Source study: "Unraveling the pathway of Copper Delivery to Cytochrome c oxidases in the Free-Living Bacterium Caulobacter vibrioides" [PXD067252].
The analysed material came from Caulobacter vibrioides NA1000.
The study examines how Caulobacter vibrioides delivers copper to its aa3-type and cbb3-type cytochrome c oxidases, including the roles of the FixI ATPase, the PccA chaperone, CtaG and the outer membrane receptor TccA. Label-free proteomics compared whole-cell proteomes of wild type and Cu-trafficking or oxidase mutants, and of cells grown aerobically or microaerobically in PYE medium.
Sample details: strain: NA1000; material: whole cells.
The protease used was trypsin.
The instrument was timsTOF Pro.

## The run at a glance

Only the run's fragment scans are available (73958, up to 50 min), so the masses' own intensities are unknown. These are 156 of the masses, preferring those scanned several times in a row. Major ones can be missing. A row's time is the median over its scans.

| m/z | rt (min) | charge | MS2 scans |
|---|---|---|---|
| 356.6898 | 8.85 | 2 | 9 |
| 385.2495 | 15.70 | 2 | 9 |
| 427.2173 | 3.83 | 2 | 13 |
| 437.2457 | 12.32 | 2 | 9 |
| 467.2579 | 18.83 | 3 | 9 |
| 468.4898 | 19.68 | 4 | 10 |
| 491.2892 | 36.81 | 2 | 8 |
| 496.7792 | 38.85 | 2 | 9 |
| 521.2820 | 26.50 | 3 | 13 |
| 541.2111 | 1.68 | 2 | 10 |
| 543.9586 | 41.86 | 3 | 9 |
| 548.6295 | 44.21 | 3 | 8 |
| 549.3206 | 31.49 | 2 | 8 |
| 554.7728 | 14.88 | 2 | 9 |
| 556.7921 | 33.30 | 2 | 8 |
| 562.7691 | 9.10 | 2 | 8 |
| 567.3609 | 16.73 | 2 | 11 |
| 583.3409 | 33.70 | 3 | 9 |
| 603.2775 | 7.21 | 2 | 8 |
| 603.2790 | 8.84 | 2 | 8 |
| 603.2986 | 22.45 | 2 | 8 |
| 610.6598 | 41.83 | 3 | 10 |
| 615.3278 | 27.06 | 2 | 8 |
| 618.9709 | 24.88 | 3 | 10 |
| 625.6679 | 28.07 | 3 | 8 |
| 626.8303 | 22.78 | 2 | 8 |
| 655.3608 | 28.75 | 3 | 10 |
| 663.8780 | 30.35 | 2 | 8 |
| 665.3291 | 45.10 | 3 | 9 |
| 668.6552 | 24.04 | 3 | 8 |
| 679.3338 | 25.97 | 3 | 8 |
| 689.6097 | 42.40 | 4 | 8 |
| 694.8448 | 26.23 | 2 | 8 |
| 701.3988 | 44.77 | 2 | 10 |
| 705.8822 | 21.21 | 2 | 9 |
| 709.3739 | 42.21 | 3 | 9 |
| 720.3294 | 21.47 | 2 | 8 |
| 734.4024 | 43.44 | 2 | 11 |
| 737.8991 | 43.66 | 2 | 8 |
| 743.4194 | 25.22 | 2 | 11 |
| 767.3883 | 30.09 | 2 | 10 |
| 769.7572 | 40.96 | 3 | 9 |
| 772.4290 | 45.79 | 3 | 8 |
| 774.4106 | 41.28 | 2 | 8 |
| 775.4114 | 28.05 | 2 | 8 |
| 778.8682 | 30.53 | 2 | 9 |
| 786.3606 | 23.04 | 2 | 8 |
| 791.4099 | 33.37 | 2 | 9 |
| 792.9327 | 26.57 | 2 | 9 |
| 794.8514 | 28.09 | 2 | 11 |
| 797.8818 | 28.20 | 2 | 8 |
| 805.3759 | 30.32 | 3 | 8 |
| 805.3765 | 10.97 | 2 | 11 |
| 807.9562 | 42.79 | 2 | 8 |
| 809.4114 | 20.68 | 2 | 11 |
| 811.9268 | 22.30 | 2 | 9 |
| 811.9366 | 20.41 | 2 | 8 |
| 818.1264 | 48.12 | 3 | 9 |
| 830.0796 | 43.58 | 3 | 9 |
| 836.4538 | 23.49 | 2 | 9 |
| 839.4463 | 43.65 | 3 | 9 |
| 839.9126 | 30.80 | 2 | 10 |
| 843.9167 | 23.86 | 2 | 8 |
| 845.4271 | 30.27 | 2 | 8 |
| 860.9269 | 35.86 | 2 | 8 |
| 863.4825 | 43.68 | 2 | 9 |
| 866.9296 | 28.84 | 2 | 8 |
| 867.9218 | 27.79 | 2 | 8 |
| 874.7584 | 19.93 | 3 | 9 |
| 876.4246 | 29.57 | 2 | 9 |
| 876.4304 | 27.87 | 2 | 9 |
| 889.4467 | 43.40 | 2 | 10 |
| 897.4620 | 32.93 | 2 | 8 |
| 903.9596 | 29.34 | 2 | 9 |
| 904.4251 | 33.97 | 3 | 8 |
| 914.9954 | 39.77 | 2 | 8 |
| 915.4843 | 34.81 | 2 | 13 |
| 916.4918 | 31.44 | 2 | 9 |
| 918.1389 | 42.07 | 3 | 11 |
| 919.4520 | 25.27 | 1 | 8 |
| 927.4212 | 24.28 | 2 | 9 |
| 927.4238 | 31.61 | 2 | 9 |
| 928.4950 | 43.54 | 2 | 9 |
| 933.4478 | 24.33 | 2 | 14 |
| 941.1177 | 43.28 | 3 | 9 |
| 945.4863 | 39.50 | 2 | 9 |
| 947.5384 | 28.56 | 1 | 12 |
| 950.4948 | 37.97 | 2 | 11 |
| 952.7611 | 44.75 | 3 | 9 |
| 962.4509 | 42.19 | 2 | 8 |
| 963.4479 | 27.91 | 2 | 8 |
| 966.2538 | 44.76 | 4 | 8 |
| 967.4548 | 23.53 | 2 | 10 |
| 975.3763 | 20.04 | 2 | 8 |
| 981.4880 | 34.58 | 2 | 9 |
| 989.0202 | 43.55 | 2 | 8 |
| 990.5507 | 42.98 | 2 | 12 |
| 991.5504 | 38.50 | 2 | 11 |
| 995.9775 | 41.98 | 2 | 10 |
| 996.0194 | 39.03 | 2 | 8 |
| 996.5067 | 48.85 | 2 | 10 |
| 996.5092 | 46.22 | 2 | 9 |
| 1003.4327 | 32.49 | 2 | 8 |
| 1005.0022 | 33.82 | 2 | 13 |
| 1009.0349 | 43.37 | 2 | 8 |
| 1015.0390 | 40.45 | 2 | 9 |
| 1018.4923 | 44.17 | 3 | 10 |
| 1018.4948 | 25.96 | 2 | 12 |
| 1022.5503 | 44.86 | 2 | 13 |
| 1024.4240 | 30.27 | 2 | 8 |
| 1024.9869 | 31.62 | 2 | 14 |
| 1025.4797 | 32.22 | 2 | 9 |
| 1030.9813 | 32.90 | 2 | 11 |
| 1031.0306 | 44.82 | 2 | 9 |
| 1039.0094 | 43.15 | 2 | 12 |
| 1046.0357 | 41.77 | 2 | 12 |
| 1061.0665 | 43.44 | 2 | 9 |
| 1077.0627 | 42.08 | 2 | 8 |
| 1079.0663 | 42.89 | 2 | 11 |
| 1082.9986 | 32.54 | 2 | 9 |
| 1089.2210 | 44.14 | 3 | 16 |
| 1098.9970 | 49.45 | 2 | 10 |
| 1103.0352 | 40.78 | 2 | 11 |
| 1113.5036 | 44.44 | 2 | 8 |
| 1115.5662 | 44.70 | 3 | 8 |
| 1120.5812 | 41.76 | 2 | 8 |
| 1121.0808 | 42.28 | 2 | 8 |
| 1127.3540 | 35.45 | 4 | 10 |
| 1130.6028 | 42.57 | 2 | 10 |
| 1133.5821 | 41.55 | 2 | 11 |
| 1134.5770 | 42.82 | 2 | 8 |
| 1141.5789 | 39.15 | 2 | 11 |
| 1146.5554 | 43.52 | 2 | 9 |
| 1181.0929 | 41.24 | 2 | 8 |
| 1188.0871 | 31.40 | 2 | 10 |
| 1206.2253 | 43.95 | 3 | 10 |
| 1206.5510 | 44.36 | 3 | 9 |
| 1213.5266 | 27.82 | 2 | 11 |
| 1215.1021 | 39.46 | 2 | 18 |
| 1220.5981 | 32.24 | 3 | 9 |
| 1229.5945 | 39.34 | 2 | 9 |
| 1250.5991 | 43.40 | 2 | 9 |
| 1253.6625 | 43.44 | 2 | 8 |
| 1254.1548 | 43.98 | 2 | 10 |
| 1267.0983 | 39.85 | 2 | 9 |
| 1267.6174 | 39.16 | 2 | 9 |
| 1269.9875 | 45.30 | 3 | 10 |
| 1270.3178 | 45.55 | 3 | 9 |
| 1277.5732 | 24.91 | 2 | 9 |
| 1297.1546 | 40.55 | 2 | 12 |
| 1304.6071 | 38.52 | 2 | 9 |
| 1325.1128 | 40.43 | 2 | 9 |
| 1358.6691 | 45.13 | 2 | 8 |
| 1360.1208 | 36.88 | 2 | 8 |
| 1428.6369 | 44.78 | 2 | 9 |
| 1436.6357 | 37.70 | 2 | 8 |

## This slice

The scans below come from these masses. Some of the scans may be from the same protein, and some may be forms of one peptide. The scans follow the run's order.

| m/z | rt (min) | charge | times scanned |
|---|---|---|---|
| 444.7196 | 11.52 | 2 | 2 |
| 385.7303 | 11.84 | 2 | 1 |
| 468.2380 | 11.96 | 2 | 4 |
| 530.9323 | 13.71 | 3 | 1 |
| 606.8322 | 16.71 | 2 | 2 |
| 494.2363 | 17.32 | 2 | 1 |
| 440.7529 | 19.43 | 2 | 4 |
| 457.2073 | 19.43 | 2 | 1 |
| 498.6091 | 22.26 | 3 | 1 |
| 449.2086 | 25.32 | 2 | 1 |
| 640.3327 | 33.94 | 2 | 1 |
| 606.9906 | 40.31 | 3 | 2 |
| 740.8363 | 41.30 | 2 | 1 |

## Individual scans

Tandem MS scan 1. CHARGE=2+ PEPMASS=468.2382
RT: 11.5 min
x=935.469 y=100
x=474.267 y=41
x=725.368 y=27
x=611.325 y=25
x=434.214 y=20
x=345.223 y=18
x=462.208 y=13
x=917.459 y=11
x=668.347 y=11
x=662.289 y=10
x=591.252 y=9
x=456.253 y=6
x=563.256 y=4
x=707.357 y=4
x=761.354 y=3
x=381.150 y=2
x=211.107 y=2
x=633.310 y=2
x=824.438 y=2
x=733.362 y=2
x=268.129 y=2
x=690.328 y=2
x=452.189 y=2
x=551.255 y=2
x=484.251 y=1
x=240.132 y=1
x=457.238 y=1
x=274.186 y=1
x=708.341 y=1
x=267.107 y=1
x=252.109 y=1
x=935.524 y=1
Annotated peaks: -
Peptide candidates: none found

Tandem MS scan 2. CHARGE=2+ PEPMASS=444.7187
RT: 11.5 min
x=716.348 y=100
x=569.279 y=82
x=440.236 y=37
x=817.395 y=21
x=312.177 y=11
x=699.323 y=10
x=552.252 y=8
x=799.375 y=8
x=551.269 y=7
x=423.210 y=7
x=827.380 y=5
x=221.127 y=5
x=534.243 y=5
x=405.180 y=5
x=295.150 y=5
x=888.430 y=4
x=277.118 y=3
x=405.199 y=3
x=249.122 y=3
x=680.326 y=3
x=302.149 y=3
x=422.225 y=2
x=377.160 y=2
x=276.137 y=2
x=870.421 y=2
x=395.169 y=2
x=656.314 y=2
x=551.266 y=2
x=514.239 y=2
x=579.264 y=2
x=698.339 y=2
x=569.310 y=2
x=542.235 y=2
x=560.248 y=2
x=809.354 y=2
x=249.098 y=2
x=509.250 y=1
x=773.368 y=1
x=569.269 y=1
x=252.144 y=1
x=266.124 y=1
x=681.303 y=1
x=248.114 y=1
Annotated peaks: 221.13 internal TF-CO; 249.12 internal TF; 266.12 internal QH; 276.14 y4-H2O++; 277.12 internal FE; 295.15 y2-NH3; 302.15 b3-H2O; 312.18 y2; 377.16 internal EQH-H2O; 395.17 internal EQH; 422.23 y3-H2O; 423.21 y3-NH3; 440.24 y3; 542.24 internal FEQH; 551.27 y4-H2O; 552.25 y4-NH3; 569.28 y4; 698.34 y5-H2O; 699.32 y5-NH3; 716.35 y5; 817.40 y6; 888.43 precursor
Peptide candidates: {"ATFEQHR": "99%"}
From: Cytochrome bd-type quinol oxidase, subunit 1 cydA (cydA, A0A0H3C6B6)

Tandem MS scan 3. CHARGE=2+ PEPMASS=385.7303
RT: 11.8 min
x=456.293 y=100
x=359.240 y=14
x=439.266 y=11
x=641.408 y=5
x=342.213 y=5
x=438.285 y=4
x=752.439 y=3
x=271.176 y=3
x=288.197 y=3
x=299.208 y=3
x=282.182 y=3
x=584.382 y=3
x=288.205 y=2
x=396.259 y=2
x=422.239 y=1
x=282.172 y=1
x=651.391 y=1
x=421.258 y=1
Annotated peaks: 271.18 y2-NH3; 282.18 internal PAL; 288.21 y2; 342.21 y3-NH3; 359.24 y3; 438.29 y4-H2O; 439.27 y4-NH3; 456.29 y4; 584.38 y5; 641.41 y6
Peptide candidates: {"EGKPALR": "99%"}
From: DUF1648 domain-containing protein (CCNA_00129, A0A0H3C4J6)

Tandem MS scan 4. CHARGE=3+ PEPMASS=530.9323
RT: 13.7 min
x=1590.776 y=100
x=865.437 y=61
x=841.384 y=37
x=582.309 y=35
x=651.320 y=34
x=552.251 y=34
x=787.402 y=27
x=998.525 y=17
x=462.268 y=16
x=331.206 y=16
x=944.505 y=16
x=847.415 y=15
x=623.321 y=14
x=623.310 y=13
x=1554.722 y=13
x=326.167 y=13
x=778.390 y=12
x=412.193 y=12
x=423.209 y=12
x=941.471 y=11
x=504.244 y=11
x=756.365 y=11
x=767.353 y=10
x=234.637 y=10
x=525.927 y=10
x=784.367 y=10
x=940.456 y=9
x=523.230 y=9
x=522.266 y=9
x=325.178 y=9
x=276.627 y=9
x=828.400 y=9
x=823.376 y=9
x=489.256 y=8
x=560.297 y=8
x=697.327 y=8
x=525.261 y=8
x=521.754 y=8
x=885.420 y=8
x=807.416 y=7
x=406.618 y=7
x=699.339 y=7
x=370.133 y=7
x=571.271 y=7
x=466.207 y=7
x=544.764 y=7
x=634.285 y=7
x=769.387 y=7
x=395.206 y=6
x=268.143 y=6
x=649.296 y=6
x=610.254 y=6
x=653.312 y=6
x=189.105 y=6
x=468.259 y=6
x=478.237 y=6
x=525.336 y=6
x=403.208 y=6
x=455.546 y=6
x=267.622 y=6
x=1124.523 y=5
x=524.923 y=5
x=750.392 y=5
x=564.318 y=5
Annotated peaks: 234.64 y4++; 267.62 b4-H2O++; 268.14 b2-H2O; 276.63 b4++; 326.17 b5++; 331.21 y3; 395.21 b7-H2O++; 412.19 y9-H2O++; 423.21 b3; 468.26 y4; 524.92 precursor-H2O+++; 525.26 precursor-NH3+++; 552.25 b4; 582.31 y6; 623.32 a5; 634.29 b5-NH3; 651.32 b5; 653.31 y13++; 697.33 y7; 750.39 b6; 767.35 y8-NH3; 784.37 y8; 807.42 b7; 823.38 y9-H2O; 841.38 y9; 940.46 y10; 1590.78 precursor
Peptide candidates: {"ERHEVVGSDGGHVGR": "90%"}
From: DUF2171 domain-containing protein (CCNA_01601, A0A0H3C7U6)

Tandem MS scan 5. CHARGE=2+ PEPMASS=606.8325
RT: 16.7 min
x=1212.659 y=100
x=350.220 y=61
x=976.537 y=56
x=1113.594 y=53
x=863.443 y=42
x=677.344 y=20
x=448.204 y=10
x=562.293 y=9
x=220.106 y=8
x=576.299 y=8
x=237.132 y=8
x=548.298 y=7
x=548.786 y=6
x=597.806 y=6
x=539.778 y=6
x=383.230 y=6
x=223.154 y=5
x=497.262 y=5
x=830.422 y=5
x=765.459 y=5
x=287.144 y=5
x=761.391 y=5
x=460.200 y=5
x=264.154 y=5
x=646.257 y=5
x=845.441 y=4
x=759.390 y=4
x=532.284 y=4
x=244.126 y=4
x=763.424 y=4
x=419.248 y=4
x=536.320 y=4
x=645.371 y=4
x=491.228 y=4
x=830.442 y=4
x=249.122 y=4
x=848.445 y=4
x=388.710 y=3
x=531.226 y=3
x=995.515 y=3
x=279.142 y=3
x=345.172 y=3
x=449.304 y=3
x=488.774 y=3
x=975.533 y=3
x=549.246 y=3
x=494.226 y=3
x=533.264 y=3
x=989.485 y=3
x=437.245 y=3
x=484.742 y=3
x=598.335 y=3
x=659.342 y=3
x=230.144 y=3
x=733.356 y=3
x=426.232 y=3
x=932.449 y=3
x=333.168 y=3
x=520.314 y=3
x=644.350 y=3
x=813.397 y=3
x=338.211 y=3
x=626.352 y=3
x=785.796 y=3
Annotated peaks: 237.13 b2; 350.22 b3; 383.23 b7++; 388.71 y7++; 419.25 b4-H2O; 437.25 b4; 448.20 y4; 460.20 internal TKDD; 488.77 y9++; 536.32 b5; 548.30 y10-H2O++; 548.79 y10-NH3++; 576.30 y5; 659.34 y6-H2O; 677.34 y6; 759.39 y7-NH3; 765.46 b7; 845.44 y8-H2O; 863.44 y8; 976.54 y9; 995.52 b9; 1113.59 y10; 1212.66 precursor
Peptide candidates: {"VHLSVTKDDAK": "99%"}
From: DUF2171 domain-containing protein (CCNA_01601, A0A0H3C7U6)

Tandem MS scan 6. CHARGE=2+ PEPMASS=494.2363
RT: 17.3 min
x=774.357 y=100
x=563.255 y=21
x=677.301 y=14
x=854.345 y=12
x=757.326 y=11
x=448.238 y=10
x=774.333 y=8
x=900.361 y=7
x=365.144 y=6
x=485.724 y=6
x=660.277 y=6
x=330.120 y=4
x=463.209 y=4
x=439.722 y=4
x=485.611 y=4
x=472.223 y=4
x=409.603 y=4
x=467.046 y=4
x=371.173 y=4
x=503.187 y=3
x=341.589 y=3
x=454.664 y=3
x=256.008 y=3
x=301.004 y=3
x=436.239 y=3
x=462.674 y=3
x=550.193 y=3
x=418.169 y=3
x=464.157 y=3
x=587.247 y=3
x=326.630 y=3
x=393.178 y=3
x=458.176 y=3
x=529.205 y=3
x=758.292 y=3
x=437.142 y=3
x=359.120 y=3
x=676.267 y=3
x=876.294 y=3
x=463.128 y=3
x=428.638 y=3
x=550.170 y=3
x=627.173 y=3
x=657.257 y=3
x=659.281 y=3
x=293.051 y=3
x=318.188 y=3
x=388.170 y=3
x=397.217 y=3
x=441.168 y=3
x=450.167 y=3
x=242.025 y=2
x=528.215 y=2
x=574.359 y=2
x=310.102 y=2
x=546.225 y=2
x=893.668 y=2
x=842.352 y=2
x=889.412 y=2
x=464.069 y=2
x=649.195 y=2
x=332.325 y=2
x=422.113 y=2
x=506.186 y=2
Annotated peaks: 448.24 y4; 485.72 precursor-NH3++; 529.21 internal PNDMA; 546.23 y5-NH3; 563.26 y5; 659.28 y6-H2O; 660.28 y6-NH3; 677.30 y6; 757.33 y7-NH3; 774.36 y7
Peptide candidates: {"VNPNDMAAR": "99%"}
From: Cytochrome bd-type quinol oxidase, subunit 1 cydA (cydA, A0A0H3C6B6)

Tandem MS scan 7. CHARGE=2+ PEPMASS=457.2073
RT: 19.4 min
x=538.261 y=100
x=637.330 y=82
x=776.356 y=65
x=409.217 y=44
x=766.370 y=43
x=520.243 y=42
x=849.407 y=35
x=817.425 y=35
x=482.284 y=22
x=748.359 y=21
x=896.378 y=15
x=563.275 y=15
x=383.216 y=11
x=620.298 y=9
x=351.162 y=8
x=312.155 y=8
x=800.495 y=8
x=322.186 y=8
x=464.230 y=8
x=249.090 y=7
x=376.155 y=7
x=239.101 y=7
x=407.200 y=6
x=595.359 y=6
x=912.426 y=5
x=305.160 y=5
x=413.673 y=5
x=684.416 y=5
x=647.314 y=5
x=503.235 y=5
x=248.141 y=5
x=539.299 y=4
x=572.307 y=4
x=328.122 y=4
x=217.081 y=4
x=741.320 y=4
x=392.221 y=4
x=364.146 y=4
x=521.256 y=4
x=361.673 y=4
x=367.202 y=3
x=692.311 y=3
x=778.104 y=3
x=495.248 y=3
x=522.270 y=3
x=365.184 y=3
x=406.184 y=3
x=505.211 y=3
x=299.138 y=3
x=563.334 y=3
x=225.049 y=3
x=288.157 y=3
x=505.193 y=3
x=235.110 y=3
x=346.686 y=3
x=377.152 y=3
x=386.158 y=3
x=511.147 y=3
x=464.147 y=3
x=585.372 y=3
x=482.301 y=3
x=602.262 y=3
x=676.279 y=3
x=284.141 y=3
Annotated peaks: 217.08 internal ES; 249.09 a2; 305.16 y2-NH3; 312.16 b3-CH4SO; 322.19 y2; 364.15 internal ESF; 376.16 b3; 409.22 y3; 505.19 b4; 520.24 y4-H2O; 538.26 y4; 620.30 y5-NH3; 637.33 y5; 748.36 y6-H2O; 766.37 y6
Peptide candidates: {"M[Oxidation]EVESFR": "99%"}
From: Cytochrome bd-type quinol oxidase, subunit 1 cydA (cydA, A0A0H3C6B6)

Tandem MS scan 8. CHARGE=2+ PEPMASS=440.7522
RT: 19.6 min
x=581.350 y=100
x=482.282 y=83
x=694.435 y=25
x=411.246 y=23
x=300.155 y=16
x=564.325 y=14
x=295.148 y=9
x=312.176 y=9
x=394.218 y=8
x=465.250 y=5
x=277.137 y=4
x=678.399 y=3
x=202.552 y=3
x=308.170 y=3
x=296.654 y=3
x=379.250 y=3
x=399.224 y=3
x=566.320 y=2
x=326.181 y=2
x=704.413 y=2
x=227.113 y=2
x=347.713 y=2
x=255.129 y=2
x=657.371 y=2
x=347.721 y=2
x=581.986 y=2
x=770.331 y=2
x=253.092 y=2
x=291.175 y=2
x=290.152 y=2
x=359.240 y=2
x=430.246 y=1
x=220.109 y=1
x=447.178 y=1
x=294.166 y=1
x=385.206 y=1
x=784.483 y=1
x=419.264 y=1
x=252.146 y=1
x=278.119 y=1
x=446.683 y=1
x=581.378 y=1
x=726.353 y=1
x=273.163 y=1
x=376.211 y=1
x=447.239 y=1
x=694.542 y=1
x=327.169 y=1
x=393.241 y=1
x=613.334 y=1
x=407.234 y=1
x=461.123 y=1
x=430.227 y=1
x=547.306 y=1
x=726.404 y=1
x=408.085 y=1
Annotated peaks: 291.18 y5++; 294.17 y2-H2O; 295.15 y2-NH3; 300.16 b3; 308.17 internal AVH; 312.18 y2; 347.72 y6++; 394.22 y3-NH3; 399.22 b4; 411.25 y3; 465.25 y4-NH3; 482.28 y4; 564.33 y5-NH3; 581.35 y5; 694.44 y6
Peptide candidates: {"DAIVAVHR": "99%"}
From: RimI-like acetyltransferase (CCNA_01681, A0A0H3C8J2)

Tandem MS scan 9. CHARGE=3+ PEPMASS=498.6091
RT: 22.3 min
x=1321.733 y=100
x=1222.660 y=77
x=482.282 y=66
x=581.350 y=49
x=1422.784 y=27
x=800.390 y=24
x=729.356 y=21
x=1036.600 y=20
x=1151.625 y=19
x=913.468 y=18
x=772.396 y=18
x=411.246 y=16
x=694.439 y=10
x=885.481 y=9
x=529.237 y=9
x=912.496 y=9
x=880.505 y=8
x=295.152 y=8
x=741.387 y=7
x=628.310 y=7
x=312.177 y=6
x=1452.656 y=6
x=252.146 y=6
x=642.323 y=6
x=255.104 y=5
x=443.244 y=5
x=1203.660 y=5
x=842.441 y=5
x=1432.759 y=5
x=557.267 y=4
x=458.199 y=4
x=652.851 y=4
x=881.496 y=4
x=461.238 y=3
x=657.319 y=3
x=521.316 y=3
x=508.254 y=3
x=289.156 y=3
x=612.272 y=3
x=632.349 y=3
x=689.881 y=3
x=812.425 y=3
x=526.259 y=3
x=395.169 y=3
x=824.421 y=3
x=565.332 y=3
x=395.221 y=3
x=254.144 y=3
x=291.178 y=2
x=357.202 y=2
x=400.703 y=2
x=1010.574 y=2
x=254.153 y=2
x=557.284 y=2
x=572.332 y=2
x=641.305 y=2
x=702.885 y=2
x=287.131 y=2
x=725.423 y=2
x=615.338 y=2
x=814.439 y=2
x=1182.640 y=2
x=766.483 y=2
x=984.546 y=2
Against scan 8, the neutral mass is about 613.32 Da heavier. The peaks in common include scan 8's y2, y3, y4, y5, y5++ and y6. Moved by the same mass: scan 8's b3 to 913.47 (b9 here).
Annotated peaks: 254.15 b3-H2O; 291.18 y5++; 295.15 y2-NH3; 312.18 y2; 400.70 b8++; 411.25 y3; 458.20 internal ADRD; 482.28 y4; 581.35 y5; 652.85 y12-NH3++; 694.44 y6; 702.89 y13-H2O++; 729.36 b7; 772.40 a8; 800.39 b8; 880.51 y8; 885.48 a9; 913.47 b9; 1036.60 y9; 1151.63 y10; 1182.64 b12; 1222.66 y11; 1321.73 y12; 1422.78 y13
Peptide candidates: {"ATVADRDAIVAVHR": "99%"}
From: RimI-like acetyltransferase (CCNA_01681, A0A0H3C8J2)

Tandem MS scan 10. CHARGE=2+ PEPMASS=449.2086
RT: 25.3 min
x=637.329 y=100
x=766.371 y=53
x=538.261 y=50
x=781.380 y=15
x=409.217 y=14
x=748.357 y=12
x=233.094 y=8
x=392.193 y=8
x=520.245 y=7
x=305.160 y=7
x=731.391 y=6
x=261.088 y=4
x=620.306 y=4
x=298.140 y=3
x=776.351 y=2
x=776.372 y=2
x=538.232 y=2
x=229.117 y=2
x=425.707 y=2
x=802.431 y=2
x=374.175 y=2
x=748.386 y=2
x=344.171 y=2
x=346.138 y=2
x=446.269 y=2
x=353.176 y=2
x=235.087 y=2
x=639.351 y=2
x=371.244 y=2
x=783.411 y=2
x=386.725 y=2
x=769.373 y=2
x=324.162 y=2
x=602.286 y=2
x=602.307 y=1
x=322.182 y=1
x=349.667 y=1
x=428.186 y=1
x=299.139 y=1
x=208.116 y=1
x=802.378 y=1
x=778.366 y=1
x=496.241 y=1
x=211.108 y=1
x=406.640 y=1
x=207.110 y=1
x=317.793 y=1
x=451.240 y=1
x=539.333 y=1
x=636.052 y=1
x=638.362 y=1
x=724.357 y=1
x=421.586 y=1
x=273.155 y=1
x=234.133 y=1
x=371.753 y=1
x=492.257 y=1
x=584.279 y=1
Relative to scan 7, this peptide measures about 16.00 Da lighter. Recurring here: scan 7's y2, y3, y4, y5 and y6.
Annotated peaks: 211.11 internal EV-H2O; 229.12 internal EV; 233.09 a2; 261.09 b2; 305.16 y2-NH3; 322.18 y2; 392.19 y3-NH3; 409.22 y3; 520.25 y4-H2O; 538.26 y4; 620.31 y5-NH3; 637.33 y5; 748.36 y6-H2O; 766.37 y6
Peptide candidates: {"MEVESFR": "99%"}
From: Cytochrome bd-type quinol oxidase, subunit 1 cydA (cydA, A0A0H3C6B6)

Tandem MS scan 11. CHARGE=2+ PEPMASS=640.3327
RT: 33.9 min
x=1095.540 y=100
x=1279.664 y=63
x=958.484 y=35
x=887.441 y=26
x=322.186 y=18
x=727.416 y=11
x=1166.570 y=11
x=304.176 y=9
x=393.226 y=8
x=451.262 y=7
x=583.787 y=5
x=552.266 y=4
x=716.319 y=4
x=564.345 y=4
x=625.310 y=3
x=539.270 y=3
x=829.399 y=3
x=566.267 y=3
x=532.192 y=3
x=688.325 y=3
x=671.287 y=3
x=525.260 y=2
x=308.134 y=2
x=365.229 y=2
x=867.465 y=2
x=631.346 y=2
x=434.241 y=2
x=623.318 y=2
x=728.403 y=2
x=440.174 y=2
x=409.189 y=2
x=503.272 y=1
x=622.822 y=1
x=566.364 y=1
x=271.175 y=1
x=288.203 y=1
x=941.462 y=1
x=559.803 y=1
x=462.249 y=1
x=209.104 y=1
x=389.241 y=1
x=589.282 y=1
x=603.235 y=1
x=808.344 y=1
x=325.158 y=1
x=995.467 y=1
Annotated peaks: -
Peptide candidates: unidentified

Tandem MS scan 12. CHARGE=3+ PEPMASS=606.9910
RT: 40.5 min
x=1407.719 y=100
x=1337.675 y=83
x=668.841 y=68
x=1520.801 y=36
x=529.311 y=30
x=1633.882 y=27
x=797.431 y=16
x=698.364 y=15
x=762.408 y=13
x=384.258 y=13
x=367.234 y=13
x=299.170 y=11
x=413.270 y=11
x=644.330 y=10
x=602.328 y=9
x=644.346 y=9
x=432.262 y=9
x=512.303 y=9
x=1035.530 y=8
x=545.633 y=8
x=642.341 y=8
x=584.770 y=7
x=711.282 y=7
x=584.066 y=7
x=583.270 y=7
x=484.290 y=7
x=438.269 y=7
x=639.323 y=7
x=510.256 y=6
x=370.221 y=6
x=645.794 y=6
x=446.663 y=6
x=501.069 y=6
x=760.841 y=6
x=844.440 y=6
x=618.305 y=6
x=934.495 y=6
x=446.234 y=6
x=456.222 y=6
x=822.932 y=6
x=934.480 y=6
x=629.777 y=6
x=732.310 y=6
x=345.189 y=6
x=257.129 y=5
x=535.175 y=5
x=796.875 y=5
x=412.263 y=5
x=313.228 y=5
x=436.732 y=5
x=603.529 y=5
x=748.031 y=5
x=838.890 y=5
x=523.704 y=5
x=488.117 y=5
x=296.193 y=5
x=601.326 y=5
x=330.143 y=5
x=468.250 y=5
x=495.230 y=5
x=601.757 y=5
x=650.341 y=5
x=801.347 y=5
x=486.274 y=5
Annotated peaks: 299.17 b3; 384.26 a4; 412.26 b4; 601.33 precursor-NH3+++; 639.32 internal PGFTHV; 668.84 y12++; 698.36 y6; 797.43 y7; 822.93 b16++; 934.50 y8; 1035.53 y9; 1407.72 y13; 1520.80 y14; 1633.88 y15
Peptide candidates: {"ANLLAPGFTHVGYGVFR": "99%"}
From: SCP domain protein (CCNA_02202, A0A0H3C8G7)

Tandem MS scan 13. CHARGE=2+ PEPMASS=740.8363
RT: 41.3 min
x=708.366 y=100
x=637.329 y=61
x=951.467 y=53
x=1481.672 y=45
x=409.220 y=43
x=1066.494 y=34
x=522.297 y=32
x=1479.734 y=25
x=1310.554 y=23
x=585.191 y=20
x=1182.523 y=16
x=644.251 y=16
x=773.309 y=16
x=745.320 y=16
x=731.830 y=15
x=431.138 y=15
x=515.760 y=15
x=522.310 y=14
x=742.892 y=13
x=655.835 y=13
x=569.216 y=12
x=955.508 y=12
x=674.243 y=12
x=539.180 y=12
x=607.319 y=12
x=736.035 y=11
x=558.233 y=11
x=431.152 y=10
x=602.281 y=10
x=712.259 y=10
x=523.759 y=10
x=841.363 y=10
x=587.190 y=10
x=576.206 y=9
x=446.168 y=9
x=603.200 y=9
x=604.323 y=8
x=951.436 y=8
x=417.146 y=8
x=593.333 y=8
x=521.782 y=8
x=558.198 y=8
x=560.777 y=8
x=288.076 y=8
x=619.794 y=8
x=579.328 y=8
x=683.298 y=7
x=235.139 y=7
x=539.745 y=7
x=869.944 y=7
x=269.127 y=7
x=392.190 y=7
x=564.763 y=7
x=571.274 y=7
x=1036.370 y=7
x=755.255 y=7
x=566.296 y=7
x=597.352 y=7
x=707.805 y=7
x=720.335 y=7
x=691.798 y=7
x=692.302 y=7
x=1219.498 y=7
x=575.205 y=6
Annotated peaks: 392.19 y3-NH3; 409.22 y3; 431.14 internal AEDD; 522.30 y4; 569.22 b6-H2O; 637.33 y5; 708.37 y6; 731.83 precursor-H2O++; 773.31 b7; 951.47 y8; 1066.49 y9; 1310.55 y11
Peptide candidates: {"VAEDDGWADIFSR": "99%"}
From: Lysyl-tRNA synthetase (CCNA_00757, A0A0H3C7Q6)

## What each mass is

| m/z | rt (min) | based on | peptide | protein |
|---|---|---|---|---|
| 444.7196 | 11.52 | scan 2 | ATFEQHR | cydA |
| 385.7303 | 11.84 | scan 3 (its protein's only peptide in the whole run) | EGKPALR | DUF1648 domain-containing protein (A0A0H3C4J6) (rests on one peptide) |
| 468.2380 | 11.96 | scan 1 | unlabelled | - |
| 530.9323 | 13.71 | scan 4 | ERHEVVGSDGGHVGR | DUF2171 domain-containing protein (A0A0H3C7U6) |
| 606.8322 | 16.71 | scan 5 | VHLSVTKDDAK | DUF2171 domain-containing protein (A0A0H3C7U6) |
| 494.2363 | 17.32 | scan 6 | VNPNDMAAR | cydA |
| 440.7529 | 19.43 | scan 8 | DAIVAVHR | RimI-like acetyltransferase (A0A0H3C8J2) |
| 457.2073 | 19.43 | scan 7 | M[Oxidation]EVESFR | cydA |
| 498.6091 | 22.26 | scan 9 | ATVADRDAIVAVHR | RimI-like acetyltransferase (A0A0H3C8J2) |
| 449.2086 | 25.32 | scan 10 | MEVESFR | cydA |
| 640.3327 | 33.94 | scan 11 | unlabelled | - |
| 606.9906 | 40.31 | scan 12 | ANLLAPGFTHVGYGVFR | SCP domain protein (A0A0H3C8G7) |
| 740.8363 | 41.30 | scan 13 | VAEDDGWADIFSR | Lysyl-tRNA synthetase (A0A0H3C7Q6) |

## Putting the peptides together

- Scans 2, 6, 7 and 10: 3 peptides of Cytochrome bd-type quinol oxidase, subunit 1 cydA (cydA, A0A0H3C6B6). These scans cover residues 167-173 and 334-349 of its 520 residues.
- Scans 4 and 5: 2 peptides of DUF2171 domain-containing protein (CCNA_01601, A0A0H3C7U6). These scans cover residues 9-23 and 61-71 of its 78 residues.
- Scans 8 and 9: 2 peptides of RimI-like acetyltransferase (CCNA_01681, A0A0H3C8J2). These scans cover residues 8-21 of its 168 residues.